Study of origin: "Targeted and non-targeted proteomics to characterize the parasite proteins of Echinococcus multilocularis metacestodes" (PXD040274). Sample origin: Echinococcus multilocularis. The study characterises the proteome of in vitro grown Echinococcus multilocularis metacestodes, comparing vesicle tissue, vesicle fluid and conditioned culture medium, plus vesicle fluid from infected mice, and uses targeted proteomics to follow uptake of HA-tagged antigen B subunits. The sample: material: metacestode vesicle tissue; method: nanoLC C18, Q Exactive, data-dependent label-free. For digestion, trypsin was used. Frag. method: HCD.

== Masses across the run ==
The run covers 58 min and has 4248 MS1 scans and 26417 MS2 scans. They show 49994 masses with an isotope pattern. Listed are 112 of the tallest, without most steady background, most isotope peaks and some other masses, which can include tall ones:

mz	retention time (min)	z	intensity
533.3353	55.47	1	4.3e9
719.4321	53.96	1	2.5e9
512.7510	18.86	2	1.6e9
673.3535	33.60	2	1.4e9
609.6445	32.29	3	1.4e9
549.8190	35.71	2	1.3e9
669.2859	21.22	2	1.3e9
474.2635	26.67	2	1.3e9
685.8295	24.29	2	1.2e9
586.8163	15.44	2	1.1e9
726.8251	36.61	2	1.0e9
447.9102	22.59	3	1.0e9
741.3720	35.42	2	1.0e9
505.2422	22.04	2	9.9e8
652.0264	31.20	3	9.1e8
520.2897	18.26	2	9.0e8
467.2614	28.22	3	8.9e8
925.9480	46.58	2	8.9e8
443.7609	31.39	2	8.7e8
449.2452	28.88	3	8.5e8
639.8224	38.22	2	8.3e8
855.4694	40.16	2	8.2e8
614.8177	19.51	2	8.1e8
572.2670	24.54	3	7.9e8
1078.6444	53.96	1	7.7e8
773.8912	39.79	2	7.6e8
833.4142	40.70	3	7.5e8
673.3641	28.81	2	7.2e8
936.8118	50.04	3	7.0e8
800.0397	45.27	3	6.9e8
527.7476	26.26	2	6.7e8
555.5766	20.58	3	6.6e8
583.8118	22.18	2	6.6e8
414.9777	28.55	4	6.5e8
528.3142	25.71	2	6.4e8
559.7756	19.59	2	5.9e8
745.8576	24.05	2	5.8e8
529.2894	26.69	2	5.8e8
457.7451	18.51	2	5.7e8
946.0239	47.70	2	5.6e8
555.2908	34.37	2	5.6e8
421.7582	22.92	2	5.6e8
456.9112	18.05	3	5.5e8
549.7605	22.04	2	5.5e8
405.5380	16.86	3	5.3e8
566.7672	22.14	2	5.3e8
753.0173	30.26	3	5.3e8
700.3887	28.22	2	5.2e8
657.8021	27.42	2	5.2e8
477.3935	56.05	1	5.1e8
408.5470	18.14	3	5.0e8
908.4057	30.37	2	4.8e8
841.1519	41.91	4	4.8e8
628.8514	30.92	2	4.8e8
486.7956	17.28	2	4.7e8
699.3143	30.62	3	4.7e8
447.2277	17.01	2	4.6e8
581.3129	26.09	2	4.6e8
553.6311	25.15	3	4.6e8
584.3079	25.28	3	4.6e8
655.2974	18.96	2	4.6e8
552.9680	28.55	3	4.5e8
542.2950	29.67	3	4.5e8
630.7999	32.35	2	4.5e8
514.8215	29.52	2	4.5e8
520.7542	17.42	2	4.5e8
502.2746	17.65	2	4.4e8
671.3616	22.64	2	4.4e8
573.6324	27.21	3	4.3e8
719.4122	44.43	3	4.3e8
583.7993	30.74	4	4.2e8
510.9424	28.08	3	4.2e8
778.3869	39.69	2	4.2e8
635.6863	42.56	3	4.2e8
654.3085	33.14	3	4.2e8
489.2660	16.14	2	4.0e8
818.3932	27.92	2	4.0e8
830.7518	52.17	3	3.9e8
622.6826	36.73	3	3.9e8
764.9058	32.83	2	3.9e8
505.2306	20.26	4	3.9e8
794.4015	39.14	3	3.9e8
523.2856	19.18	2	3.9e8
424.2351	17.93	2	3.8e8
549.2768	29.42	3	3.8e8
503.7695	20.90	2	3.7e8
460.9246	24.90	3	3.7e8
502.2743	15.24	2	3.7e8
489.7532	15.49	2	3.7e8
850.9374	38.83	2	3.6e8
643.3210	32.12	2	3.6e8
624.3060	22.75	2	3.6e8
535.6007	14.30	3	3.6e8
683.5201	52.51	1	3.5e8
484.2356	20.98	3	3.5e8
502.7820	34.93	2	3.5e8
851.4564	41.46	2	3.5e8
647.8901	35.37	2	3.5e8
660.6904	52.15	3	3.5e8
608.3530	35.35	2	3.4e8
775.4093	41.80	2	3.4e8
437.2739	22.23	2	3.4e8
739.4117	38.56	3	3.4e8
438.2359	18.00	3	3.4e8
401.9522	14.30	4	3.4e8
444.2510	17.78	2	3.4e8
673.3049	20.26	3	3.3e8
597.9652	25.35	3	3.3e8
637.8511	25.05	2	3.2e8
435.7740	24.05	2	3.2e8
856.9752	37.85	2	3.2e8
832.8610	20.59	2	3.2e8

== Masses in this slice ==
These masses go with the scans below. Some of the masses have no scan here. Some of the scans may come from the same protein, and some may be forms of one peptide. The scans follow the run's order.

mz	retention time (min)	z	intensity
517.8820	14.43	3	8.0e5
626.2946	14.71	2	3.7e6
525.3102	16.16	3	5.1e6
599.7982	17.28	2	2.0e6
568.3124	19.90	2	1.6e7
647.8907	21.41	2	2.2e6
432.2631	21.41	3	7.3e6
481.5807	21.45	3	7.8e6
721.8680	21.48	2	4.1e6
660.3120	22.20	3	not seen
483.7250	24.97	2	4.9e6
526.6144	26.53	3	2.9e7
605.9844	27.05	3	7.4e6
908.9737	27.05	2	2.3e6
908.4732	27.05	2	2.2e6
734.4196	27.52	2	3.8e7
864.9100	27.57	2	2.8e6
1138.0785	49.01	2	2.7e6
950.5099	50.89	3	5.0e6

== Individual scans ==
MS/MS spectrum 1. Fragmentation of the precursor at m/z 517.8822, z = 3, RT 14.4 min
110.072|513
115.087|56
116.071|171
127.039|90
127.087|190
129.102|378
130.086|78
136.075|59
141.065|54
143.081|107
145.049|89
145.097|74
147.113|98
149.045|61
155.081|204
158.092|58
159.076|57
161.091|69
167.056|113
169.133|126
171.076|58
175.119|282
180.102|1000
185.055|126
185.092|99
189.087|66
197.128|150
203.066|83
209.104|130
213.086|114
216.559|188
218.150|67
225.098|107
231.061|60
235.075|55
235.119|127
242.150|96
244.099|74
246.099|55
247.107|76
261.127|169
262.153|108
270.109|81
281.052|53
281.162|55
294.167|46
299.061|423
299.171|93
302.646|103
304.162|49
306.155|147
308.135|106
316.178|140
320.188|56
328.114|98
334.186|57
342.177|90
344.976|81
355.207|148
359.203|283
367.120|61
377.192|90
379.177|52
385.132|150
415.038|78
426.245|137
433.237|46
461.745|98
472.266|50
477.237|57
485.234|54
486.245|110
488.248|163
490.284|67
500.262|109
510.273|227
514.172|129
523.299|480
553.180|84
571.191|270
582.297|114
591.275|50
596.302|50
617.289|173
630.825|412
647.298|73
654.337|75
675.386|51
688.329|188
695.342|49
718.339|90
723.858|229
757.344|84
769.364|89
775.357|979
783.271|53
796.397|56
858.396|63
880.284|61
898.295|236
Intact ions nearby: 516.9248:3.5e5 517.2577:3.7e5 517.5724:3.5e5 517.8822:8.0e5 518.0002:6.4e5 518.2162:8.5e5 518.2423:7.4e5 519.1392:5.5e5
Labelled peaks:
110.072: Imm-H
129.102: y1-H2O+
130.086: y1-NH3+
147.113: y1+
218.150: y2+
225.098: b2+
262.153: y5++
270.109: internal-GPD
306.155: internal-PAH
328.114: internal-PDD
355.207: y3+
367.120: b3-H2O+
377.192: internal-PAHA
385.132: b3+
426.245: y4+
514.172: b4+
523.299: y5+
553.180: b5-H2O+
571.191: b5+
654.337: y6+
769.364: y7+
783.271: b7+
880.284: b8-H2O+
898.295: b8+
Interpretation: HSC[Carbamidomethyl]EGPDDMPAHAK (99%)
Source protein: Expressed conserved protein (EmuJ_000975400, A0A068YIQ6)

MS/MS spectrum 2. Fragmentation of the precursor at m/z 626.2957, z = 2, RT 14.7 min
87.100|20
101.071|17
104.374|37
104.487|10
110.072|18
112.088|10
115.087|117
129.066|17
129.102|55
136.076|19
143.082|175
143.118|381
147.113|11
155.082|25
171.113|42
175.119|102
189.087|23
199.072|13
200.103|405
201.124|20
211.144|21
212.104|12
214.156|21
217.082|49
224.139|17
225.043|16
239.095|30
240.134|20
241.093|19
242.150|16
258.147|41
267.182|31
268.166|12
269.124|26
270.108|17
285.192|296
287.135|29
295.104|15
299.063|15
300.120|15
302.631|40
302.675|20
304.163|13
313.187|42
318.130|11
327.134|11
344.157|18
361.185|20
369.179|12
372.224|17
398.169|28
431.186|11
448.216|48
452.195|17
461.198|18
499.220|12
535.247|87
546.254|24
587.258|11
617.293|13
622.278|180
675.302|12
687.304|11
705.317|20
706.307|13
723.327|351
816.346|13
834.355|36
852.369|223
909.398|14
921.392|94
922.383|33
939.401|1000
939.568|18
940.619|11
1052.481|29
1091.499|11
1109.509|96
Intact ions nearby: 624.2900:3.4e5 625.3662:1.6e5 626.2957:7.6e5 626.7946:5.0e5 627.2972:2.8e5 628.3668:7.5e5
Labelled peaks:
101.071: internal-AG-CO
112.088: Imm-R-NH3
115.087: a2+
129.066: internal-AG
143.082: b2+
143.118: internal-GI-CO
171.113: internal-GI
175.119: y1+
189.087: internal-TS
199.072: internal-SE-H2O
200.103: b3+
201.124: internal-IS
217.082: internal-SE
240.134: internal-GIS-H2O
242.150: internal-AGI
258.147: internal-GIS
285.192: a4+
287.135: y2-NH3+
300.120: internal-SET-H2O
304.163: y2+
313.187: b4+
318.130: internal-SET
344.157: y3-NH3+
361.185: y3+
431.186: y4-NH3+
448.216: y4+
461.198: y9-H2O++
535.247: y5+
546.254: y11-H2O++
617.293: parent-H2O++
622.278: y6+
705.317: y7-H2O+
723.327: y7+
834.355: y8-H2O+
852.369: y8+
921.392: y9-H2O+
922.383: y9-NH3+
939.401: y9+
1052.481: y10+
1091.499: y11-H2O+
1109.509: y11+
Interpretation: AAGISETSSSGER (99%)
Source protein: LMBR1 domain containing protein 2 (EmuJ_000482300, A0A068Y377)

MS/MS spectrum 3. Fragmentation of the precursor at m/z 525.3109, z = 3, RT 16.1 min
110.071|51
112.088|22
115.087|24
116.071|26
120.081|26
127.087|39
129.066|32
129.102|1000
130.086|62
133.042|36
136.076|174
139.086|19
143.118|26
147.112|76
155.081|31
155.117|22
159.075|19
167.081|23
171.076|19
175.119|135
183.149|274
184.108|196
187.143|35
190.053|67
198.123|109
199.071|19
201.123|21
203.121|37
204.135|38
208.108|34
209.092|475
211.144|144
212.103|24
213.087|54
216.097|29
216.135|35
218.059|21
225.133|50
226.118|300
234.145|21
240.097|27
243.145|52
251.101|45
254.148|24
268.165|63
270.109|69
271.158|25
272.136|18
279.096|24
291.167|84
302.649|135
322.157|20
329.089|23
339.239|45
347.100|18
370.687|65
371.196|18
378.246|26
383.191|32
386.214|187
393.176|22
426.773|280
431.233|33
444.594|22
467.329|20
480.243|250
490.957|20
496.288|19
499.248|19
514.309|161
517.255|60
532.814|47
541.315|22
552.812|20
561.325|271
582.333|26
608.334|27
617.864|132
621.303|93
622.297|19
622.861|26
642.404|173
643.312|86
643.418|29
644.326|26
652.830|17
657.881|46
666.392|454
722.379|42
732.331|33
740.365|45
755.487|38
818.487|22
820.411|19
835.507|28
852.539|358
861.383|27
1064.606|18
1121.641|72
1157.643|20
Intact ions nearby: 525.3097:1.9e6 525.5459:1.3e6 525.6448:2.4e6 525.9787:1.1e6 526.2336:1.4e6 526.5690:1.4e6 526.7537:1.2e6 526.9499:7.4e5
Labelled peaks:
112.088: Imm-R-NH3
175.119: y1+
225.133: b2-H2O+
226.118: b2-NH3+
243.145: b2+
268.165: internal-PLG
270.109: internal-GPD
272.136: y2-NH3+
339.239: internal-KPL
378.246: y6++
383.191: internal-LGPD
386.214: y3+
426.773: y7++
444.594: y12+++
480.243: internal-PLGPD
514.309: y4+
532.814: y9++
552.812: y10-NH3++
561.325: y10++
617.864: y11++
642.404: y5+
657.881: y12-NH3++
666.392: y12++
722.379: b7+
755.487: y6+
835.507: y7-NH3+
852.539: y7+
1121.641: y10+
Interpretation: NKPLGPDPLKKPNR (99%)
Source protein: Protein GPR107 (EmuJ_000139800, A0A087VZD9)

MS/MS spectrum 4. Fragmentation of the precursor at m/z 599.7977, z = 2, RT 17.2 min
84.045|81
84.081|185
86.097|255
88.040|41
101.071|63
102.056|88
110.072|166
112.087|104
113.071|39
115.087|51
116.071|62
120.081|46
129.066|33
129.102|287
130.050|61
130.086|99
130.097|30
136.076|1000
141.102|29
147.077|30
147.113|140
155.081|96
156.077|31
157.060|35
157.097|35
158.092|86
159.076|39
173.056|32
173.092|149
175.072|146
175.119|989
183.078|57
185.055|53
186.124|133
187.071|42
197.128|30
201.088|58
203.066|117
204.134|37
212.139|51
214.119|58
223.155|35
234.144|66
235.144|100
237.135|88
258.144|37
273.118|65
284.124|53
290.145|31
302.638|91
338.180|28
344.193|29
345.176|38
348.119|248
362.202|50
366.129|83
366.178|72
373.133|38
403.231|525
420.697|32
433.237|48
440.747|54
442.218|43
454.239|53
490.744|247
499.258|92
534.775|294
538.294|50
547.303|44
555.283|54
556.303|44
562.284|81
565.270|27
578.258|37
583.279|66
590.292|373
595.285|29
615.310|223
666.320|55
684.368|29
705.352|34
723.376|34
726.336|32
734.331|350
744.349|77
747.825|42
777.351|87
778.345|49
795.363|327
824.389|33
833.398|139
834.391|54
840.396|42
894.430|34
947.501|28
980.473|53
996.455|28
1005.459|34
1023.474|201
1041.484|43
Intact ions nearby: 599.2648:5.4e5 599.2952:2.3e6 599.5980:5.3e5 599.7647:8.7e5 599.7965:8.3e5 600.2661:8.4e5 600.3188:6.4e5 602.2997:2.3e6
Labelled peaks:
84.045: Imm-E-H2O
86.097: Imm-L/I
88.040: Imm-D
102.056: a1+
112.087: Imm-R-NH3
158.092: y1-NH3+
173.092: a2+
175.119: y1+
183.078: b2-H2O+
201.088: b2+
273.118: y2-NH3+
290.145: y2+
403.231: y3+
442.218: y7-NH3++
454.239: b4+
490.744: y8-NH3++
499.258: y8++
534.775: y9++
565.270: b5-H2O+
583.279: b5+
590.292: parent-H2O++
595.285: internal-PREPD
615.310: y5+
726.336: y6-H2O+
744.349: y6+
777.351: b7-H2O+
778.345: b7-NH3+
795.363: b7+
980.473: y8-NH3+
1005.459: b9-H2O+
1023.474: b9+
Interpretation: EAPREPDLDR at M+1 (99%)
Source protein: Protein GPR107 (EmuJ_000139800, A0A087VZD9)

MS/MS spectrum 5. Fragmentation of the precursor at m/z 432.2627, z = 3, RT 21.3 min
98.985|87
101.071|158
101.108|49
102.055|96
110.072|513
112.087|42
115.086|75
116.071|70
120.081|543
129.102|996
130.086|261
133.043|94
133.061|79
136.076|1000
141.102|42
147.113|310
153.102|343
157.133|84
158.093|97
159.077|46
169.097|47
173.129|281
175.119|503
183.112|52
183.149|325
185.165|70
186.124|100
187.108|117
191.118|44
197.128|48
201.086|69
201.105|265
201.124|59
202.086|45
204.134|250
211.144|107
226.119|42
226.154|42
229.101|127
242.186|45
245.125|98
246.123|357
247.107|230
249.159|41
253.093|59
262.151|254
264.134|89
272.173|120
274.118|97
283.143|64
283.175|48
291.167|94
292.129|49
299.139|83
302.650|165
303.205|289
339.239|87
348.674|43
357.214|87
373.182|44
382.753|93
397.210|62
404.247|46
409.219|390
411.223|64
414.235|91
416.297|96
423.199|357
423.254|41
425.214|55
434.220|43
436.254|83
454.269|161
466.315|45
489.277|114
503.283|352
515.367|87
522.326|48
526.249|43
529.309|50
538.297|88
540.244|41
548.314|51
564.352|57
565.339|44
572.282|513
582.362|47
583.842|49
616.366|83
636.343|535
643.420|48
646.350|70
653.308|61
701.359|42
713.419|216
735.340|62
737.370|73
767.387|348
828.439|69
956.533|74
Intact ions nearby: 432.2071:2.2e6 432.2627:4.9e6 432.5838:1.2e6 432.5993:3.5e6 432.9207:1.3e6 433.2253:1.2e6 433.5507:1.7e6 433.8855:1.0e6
Labelled peaks:
101.108: a1+
102.055: Imm-E
129.102: y1-H2O+
130.086: y1-NH3+
147.113: y1+
186.124: y2-H2O+
187.108: y2-NH3+
204.134: y2+
226.154: b2+
303.205: y3+
339.239: b3+
357.214: y7++
414.235: y4-H2O+
503.283: y5+
564.352: b5-H2O+
565.339: b5-NH3+
582.362: b5+
583.842: y11++
616.366: y6+
713.419: y7+
828.439: y8+
956.533: y9+
Interpretation: KPIKDPLAEVGK (99%)
Source protein: Protein GPR107 (EmuJ_000139800, A0A087VZD9)

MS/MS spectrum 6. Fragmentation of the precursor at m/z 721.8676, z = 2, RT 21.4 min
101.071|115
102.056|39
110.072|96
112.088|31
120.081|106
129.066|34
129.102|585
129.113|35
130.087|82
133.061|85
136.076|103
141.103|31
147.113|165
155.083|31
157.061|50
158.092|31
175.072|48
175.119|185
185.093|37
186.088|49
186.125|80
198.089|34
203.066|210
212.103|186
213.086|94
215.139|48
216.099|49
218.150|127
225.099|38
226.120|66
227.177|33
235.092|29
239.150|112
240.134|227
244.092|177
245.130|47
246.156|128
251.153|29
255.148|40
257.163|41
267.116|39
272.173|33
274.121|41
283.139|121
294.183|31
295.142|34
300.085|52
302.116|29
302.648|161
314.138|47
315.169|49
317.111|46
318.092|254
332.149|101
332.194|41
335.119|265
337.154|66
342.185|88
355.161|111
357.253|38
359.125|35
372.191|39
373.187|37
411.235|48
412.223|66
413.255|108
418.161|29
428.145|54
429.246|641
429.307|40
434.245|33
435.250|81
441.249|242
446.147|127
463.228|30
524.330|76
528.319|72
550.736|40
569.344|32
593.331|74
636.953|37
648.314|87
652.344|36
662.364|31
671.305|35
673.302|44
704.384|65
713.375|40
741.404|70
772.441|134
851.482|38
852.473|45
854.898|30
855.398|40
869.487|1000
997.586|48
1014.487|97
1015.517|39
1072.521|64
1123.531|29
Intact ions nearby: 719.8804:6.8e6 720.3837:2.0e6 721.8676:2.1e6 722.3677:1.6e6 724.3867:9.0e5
Labelled peaks:
101.071: Imm-Q
120.081: Imm-F
129.102: y1-H2O+
130.087: y1-NH3+
147.113: y1+
175.072: a2+
203.066: b2+
218.150: y2+
283.139: internal-PNA
300.085: b3-H2O+
315.169: y3-NH3+
318.092: b3+
332.194: y3+
411.235: y4-H2O+
412.223: y4-NH3+
428.145: b4-H2O+
429.246: y4+
435.250: y8++
441.249: internal-PPFV
446.147: b4+
528.319: y5+
652.344: internal-PPFVPN
671.305: b6+
772.441: y7+
852.473: y8-NH3+
869.487: y8+
997.586: y9+
1014.487: b9+
Interpretation: SDDQKPPFVPNAK (99%)
Source protein: Protein GPR107 (EmuJ_000139800, A0A087VZD9)

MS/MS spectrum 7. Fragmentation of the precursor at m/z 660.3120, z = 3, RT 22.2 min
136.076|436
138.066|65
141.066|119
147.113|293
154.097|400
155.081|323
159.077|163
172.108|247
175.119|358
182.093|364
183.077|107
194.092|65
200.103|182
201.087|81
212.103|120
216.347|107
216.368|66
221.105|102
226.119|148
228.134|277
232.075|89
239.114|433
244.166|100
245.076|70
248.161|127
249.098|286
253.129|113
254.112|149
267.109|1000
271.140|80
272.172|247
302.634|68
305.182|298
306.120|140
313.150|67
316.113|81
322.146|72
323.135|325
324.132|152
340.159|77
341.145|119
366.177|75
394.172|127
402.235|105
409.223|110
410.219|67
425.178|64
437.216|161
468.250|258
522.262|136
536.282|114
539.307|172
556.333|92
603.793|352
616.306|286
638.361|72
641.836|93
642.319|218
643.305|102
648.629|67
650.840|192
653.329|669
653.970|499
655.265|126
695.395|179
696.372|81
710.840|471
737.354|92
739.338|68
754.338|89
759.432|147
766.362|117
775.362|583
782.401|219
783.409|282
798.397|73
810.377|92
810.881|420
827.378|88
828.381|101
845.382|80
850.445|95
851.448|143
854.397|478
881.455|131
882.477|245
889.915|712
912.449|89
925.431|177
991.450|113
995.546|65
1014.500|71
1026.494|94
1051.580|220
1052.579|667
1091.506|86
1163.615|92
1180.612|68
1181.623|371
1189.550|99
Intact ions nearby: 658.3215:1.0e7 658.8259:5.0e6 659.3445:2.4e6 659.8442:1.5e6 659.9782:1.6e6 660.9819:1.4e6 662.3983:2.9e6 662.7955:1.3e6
Labelled peaks:
136.076: Imm-Y
141.066: internal-AS-H2O
159.077: internal-AS
172.108: a2+
175.119: y1+
182.093: b2-H2O+
183.077: b2-NH3+
200.103: b2+
201.087: internal-AE
228.134: internal-VAG
245.076: internal-ED
253.129: b3-H2O+
254.112: b3-NH3+
271.140: b3+
272.172: y2+
316.113: internal-AED
340.159: b4-H2O+
341.145: b4-NH3+
522.262: y9++
539.307: y5-NH3+
556.333: y5+
603.793: y10++
653.329: y11++
653.970: parent-H2O+++
655.265: b7-H2O+
710.840: y12++
754.338: b8-H2O+
766.362: y13-H2O++
775.362: y13++
798.397: y7-NH3+
810.881: y14++
854.397: y15++
889.915: y16++
912.449: y8-NH3+
925.431: y17++
1026.494: y9-NH3+
1189.550: y10-NH3+
Interpretation: QAASAEDVYNNC[Carbamidomethyl]VAGRPR at M+1 (99%)
Source protein: LMBR1 domain containing protein 2 (EmuJ_000482300, A0A068Y377)

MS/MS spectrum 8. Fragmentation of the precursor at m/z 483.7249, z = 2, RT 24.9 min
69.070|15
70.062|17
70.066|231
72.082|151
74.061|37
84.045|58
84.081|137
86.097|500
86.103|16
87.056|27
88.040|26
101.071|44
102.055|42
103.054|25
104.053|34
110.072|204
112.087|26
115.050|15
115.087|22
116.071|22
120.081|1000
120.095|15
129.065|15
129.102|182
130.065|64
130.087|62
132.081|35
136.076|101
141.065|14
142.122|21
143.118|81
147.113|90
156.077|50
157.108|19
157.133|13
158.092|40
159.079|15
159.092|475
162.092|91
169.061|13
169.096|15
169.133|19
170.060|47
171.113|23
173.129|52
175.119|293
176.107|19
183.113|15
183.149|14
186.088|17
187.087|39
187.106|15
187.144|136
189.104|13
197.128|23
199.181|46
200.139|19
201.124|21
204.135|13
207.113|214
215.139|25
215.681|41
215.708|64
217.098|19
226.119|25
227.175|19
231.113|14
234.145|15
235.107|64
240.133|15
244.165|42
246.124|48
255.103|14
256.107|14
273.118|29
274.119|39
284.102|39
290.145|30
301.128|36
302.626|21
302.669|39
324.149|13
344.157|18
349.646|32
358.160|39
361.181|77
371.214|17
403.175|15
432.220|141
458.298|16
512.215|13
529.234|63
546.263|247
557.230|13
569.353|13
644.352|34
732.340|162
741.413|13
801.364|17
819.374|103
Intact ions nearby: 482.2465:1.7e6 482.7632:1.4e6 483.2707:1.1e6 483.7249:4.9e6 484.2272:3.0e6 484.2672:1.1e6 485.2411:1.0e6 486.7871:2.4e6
Labelled peaks:
87.056: Imm-N
88.040: Imm-D
112.087: Imm-R-NH3
120.081: Imm-F
157.108: y1-H2O+
158.092: y1-NH3+
159.092: Imm-W
175.119: y1+
186.088: internal-NA
207.113: a2+
217.098: b2-H2O+
235.107: b2+
246.124: internal-SW-CO
256.107: internal-SW-H2O
273.118: y2-NH3+
274.119: internal-SW
290.145: y2+
301.128: internal-WN
344.157: y3-NH3+
358.160: y6-NH3++
361.181: y3+
403.175: b3-H2O+
432.220: y4+
529.234: y5-NH3+
546.263: y5+
732.340: y6+
801.364: y7-H2O+
819.374: y7+
Interpretation: FSWNAADR (99%)
Source protein: Protein GPR107 (EmuJ_000139800, A0A087VZD9)

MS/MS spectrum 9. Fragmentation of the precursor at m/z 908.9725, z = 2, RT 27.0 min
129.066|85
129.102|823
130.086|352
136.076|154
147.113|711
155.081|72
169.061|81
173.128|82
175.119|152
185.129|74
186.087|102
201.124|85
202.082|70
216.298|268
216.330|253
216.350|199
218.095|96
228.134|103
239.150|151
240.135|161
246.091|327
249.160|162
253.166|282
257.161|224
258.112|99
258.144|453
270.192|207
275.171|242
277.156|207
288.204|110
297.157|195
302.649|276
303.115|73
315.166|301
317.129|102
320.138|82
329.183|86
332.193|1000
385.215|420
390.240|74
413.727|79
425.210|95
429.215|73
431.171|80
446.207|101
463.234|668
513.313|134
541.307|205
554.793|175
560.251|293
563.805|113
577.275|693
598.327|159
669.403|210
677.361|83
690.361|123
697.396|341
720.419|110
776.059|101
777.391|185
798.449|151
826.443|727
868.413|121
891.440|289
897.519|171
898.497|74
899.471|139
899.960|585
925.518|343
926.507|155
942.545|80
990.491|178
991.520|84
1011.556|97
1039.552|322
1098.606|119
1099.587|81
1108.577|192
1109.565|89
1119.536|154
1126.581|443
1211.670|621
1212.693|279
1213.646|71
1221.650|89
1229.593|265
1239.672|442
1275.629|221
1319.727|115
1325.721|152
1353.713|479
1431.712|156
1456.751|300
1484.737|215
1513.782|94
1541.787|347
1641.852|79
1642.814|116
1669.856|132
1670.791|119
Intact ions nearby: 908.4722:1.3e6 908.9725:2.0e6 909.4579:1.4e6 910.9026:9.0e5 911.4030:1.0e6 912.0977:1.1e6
Labelled peaks:
129.102: y1-H2O+
130.086: y1-NH3+
147.113: y1+
173.128: internal-SI-CO
186.087: internal-GQ
201.124: internal-SI
202.082: internal-NS
218.095: internal-NM-CO
228.134: internal-IN
246.091: internal-NM
253.166: b2-NH3+
257.161: y2-H2O+
258.144: y2-NH3+
270.192: b2+
275.171: y2+
303.115: internal-NMG
315.166: y3-NH3+
317.129: internal-MGQ
332.193: y3+
385.215: b3+
413.727: b8++
425.210: b4-NH3+
431.171: internal-NMGQ
446.207: y4-NH3+
463.234: y4+
513.313: a5+
541.307: b5+
554.793: b11-H2O++
560.251: y5-NH3+
563.805: b11++
577.275: y5+
598.327: b6+
669.403: a7+
677.361: b13++
690.361: y6+
697.396: b7+
777.391: y7+
798.449: a8+
826.443: b8+
891.440: y8+
897.519: a9+
899.471: parent-H2O++
899.960: parent-NH3++
925.518: b9+
990.491: y9+
1011.556: a10+
1039.552: b10+
1108.577: b11-H2O+
1109.565: b11-NH3+
1119.536: y10+
1126.581: b11+
1211.670: a12+
1221.650: b12-H2O+
1239.672: b12+
1275.629: y12+
1325.721: a13+
1353.713: b13+
1431.712: y14+
1456.751: a14+
1484.737: b14+
1513.782: a15+
1541.787: b15+
1669.856: b16+
Interpretation: LRDGVGVEVNSINMGQK at M+1 (99%)
Source protein: Protein GPR107 (EmuJ_000139800, A0A087VZD9)

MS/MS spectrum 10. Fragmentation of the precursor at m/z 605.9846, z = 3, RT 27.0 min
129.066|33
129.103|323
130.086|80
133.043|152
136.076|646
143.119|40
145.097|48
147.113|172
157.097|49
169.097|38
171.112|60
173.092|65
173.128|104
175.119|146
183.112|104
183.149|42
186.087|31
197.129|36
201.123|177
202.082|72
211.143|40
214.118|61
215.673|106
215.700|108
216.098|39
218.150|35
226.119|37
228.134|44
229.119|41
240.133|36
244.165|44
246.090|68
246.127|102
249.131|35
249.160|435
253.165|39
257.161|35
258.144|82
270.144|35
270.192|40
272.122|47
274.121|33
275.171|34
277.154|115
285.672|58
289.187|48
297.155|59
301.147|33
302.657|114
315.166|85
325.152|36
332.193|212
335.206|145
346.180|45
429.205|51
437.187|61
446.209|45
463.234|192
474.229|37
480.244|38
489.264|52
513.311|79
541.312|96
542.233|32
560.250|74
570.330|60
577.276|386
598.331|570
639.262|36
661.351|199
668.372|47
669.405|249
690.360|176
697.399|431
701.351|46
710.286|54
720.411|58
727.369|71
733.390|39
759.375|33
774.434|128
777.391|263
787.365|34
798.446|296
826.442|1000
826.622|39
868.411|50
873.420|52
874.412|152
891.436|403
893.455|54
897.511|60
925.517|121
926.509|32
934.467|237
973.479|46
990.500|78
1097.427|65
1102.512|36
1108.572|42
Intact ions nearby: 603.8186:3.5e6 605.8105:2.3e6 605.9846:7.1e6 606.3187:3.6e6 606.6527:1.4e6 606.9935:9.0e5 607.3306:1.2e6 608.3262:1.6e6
Labelled peaks:
129.103: y1-H2O+
130.086: y1-NH3+
147.113: y1+
157.097: internal-GV
173.128: internal-SI-CO
183.112: internal-SI-H2O
186.087: internal-GQ
201.123: internal-SI
202.082: internal-NS
214.118: internal-VN
228.134: internal-IN
229.119: internal-VE
246.090: internal-NM
253.165: b2-NH3+
257.161: y2-H2O+
258.144: y2-NH3+
270.192: b2+
272.122: internal-DGV
275.171: y2+
315.166: y3-NH3+
332.193: y3+
446.209: y4-NH3+
463.234: y4+
513.311: a5+
541.312: b5+
560.250: y5-NH3+
577.276: y5+
598.331: b6+
669.405: a7+
690.360: y6+
697.399: b7+
759.375: y7-H2O+
777.391: y7+
798.446: a8+
826.442: b8+
873.420: y8-H2O+
874.412: y8-NH3+
891.436: y8+
897.511: a9+
925.517: b9+
973.479: y9-NH3+
990.500: y9+
1102.512: y10-NH3+
1108.572: b11-H2O+
Interpretation: LRDGVGVEVNSINMGQK (99%)
Source protein: Protein GPR107 (EmuJ_000139800, A0A087VZD9)

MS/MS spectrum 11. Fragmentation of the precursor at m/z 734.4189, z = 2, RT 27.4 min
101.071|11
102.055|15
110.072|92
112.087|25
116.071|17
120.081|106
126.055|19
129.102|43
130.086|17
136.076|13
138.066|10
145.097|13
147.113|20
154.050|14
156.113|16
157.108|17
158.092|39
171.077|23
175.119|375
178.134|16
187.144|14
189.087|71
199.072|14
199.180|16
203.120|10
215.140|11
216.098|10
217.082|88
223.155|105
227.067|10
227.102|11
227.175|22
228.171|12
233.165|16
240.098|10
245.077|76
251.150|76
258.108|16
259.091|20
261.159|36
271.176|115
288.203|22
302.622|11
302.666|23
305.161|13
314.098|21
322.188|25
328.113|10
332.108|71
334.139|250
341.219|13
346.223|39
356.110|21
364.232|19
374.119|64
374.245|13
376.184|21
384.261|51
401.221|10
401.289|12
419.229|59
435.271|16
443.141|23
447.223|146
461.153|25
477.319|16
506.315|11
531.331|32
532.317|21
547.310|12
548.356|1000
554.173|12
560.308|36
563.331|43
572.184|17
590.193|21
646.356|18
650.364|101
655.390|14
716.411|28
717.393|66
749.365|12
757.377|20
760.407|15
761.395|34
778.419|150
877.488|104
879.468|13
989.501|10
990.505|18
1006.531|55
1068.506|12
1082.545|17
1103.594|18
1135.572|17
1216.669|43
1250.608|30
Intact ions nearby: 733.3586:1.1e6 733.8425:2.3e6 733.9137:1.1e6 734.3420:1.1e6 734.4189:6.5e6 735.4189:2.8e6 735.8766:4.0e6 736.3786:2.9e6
Labelled peaks:
110.072: Imm-H
112.087: Imm-R-NH3
129.102: y1-H2O+
130.086: y1-NH3+
147.113: y1+
187.144: a2+
215.140: b2+
261.159: y3+
374.245: y4+
560.308: y6+
655.390: y7-H2O+
760.407: y8+
778.419: b7-NH3+
Interpretation: TLSHLRSLADLGGK (30%); alternatively HIILIQSDEGTLK at M+1 (15%)
Source protein: Protein GPR107 (EmuJ_000139800, A0A087VZD9), if the peptide is right

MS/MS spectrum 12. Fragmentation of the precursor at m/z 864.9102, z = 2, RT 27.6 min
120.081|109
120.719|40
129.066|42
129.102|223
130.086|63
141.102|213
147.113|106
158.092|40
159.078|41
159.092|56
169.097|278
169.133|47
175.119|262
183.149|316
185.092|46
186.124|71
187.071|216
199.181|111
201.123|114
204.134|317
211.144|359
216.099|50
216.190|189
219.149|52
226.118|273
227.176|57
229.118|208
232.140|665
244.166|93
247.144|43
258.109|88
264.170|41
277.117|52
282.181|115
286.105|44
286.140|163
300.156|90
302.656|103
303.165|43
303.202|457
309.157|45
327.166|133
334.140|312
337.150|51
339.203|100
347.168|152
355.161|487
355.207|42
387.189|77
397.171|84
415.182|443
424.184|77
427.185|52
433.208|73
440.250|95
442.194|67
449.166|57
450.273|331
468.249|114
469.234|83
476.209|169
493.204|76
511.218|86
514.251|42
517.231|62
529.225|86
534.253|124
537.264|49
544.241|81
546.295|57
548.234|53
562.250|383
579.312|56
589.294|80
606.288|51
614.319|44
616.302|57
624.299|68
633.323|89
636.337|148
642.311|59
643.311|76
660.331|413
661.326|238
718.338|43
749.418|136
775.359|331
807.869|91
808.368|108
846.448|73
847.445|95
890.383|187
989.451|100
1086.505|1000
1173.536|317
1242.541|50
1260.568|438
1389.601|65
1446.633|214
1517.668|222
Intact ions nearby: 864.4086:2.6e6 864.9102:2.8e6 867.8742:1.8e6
Labelled peaks:
129.066: internal-AG
141.102: internal-PA-CO
158.092: y1-NH3+
159.078: internal-GE-CO
169.097: internal-PA
175.119: y1+
183.149: a2+
185.092: internal-SP
187.071: internal-GE
211.144: b2+
226.118: internal-PAG
232.140: y2+
258.109: internal-AGE
264.170: b3-H2O+
282.181: b3+
300.156: internal-DAI
339.203: b4+
347.168: y3+
355.161: internal-PAGE
415.182: internal-DDAI
427.185: internal-PVDD
440.250: a5+
442.194: internal-PAGES
468.249: b5+
476.209: y4+
529.225: internal-PAGESS
537.264: b6-H2O+
589.294: y5+
624.299: b7-H2O+
642.311: b7+
643.311: b7+ 13C
660.331: y6+
775.359: y7+
807.869: y16++
808.368: y16++ 13C
890.383: y8+
989.451: y9+
1086.505: y10+
1173.536: y11+
1260.568: y12+
1389.601: y13+
1446.633: y14+
1517.668: y15+
Interpretation: LPAGESSPVDDAIEDGR at M+1 (99%)
Source protein: LMBR1 domain containing protein 2 (EmuJ_000482300, A0A068Y377)

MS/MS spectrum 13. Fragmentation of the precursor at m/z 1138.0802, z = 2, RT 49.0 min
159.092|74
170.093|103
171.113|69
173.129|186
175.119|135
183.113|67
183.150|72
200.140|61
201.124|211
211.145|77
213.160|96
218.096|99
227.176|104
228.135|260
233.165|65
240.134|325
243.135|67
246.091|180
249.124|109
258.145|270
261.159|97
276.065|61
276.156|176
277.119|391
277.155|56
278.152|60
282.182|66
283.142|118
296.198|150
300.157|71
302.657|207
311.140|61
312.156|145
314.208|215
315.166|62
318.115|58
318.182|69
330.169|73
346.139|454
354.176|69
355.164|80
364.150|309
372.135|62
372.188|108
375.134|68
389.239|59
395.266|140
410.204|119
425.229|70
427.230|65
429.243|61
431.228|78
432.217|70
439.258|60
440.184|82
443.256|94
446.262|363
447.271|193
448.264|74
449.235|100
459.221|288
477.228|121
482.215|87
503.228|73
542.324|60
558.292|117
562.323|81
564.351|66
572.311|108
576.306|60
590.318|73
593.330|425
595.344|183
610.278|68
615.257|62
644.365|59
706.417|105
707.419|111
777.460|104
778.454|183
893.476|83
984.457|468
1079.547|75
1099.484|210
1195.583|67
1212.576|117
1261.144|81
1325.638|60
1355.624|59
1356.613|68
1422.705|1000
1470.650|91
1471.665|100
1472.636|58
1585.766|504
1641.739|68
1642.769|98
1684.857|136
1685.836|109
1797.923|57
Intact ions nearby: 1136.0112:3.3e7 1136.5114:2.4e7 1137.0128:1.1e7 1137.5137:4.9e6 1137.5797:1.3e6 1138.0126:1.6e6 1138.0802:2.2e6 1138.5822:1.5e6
Labelled peaks: no assignments
Interpretation: unassigned

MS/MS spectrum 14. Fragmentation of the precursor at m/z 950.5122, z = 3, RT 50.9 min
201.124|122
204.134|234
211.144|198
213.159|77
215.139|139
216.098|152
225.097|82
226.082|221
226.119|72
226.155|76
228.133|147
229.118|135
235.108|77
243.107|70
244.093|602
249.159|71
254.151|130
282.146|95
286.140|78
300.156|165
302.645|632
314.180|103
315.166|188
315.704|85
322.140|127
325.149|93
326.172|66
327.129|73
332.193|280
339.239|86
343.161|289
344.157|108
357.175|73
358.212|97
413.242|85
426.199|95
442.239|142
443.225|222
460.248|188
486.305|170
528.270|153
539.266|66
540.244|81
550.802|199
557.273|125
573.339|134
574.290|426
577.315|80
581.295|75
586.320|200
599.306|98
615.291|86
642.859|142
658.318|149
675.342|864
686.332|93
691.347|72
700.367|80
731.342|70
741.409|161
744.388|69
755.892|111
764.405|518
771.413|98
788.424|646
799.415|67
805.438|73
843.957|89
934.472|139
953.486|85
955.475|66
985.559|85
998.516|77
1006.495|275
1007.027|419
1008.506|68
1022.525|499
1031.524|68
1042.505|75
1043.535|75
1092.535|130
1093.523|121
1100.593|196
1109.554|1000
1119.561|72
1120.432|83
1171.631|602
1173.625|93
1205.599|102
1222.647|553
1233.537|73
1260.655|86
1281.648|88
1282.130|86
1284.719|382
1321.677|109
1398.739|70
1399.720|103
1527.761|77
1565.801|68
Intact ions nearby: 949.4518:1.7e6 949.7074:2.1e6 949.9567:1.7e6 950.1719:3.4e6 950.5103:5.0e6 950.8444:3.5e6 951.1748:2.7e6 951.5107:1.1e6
Labelled peaks:
201.124: internal-IS
204.134: y2+
211.144: internal-PL
213.159: internal-VI
215.139: internal-TL
216.098: internal-TN
226.082: internal-NE-H2O
226.155: b2+
228.133: internal-IN
229.118: internal-LD
235.108: internal-FS
243.107: internal-NQ
244.093: internal-NE
282.146: internal-PTT-H2O
286.140: internal-SPT
300.156: internal-PTT
314.180: y3-H2O+
315.166: y3-NH3+
322.140: internal-SAY
325.149: internal-NEV-H2O
332.193: y3+
339.239: b3+
343.161: internal-NEV
344.157: internal-TNQ
357.175: internal-INE
358.212: internal-PLF
442.239: y4-H2O+
443.225: y4-NH3+
460.248: y4+
486.305: b4+
550.802: b10++
557.273: y5-NH3+
573.339: b5+
574.290: y5+
577.315: b11-H2O++
586.320: b11++
599.306: internal-PTTLDA
642.859: b12++
658.318: y6-NH3+
675.342: y6+
755.892: b14-NH3++
764.405: b14++
788.424: y7+
934.472: y8-NH3+
985.559: b9+
1022.525: y9+
1092.535: y10-NH3+
1100.593: b10+
1109.554: y10+
1171.631: b11+
1205.599: y11-NH3+
1222.647: y11+
1284.719: b12+
1398.739: b13+
Interpretation: KPLFSPTTLDAINEVISAYITNQQGK at M+1 (99%)
Source protein: Protein GPR107 (EmuJ_000139800, A0A087VZD9)

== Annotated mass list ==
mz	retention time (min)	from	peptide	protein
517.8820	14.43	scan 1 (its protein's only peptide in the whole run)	HSC[Carbamidomethyl]EGPDDMPAHAK	Expressed conserved protein (A0A068YIQ6) (rests on one peptide)
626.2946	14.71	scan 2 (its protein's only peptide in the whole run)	AAGISETSSSGER	LMBR1 domain containing protein 2 (A0A068Y377) (rests on one peptide)
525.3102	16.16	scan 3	NKPLGPDPLKKPNR	Protein GPR107 (A0A087VZD9)
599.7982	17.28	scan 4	EAPREPDLDR at M+1	Protein GPR107 (A0A087VZD9)
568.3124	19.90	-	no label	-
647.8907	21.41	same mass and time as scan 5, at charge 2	KPIKDPLAEVGK	Protein GPR107 (A0A087VZD9)
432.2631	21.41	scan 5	KPIKDPLAEVGK	Protein GPR107 (A0A087VZD9)
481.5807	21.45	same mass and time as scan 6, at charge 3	SDDQKPPFVPNAK	Protein GPR107 (A0A087VZD9)
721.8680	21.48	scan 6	SDDQKPPFVPNAK	Protein GPR107 (A0A087VZD9)
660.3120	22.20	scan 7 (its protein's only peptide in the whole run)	QAASAEDVYNNC[Carbamidomethyl]VAGRPR at M+1	LMBR1 domain containing protein 2 (A0A068Y377) (rests on one peptide)
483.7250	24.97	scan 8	FSWNAADR	Protein GPR107 (A0A087VZD9)
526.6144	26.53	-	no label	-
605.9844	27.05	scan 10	LRDGVGVEVNSINMGQK	Protein GPR107 (A0A087VZD9)
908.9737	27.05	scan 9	LRDGVGVEVNSINMGQK at M+1	Protein GPR107 (A0A087VZD9)
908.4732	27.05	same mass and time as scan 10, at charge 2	LRDGVGVEVNSINMGQK	Protein GPR107 (A0A087VZD9)
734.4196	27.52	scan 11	TLSHLRSLADLGGK (only a guess)	Protein GPR107 (A0A087VZD9), if the peptide is right
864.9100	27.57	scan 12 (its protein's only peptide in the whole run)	LPAGESSPVDDAIEDGR at M+1	LMBR1 domain containing protein 2 (A0A068Y377) (rests on one peptide)
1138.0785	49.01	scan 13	no label	-
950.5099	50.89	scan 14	KPLFSPTTLDAINEVISAYITNQQGK at M+1	Protein GPR107 (A0A087VZD9)

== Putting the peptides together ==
- Scans 2, 7 and 12: 3 peptides of LMBR1 domain containing protein 2 (EmuJ_000482300, A0A068Y377). These scans cover residues 147-159, 212-229 and 497-513 of its 632 residues.
- Scans 3, 4, 5, 6, 8, 9, 10 and 14: 7 peptides of Protein GPR107 (EmuJ_000139800, A0A087VZD9). These scans cover residues 140-149, 153-160, 163-192, 200-213, 304-315 and 323-348 of its 732 residues. Scan 11 may belong here too.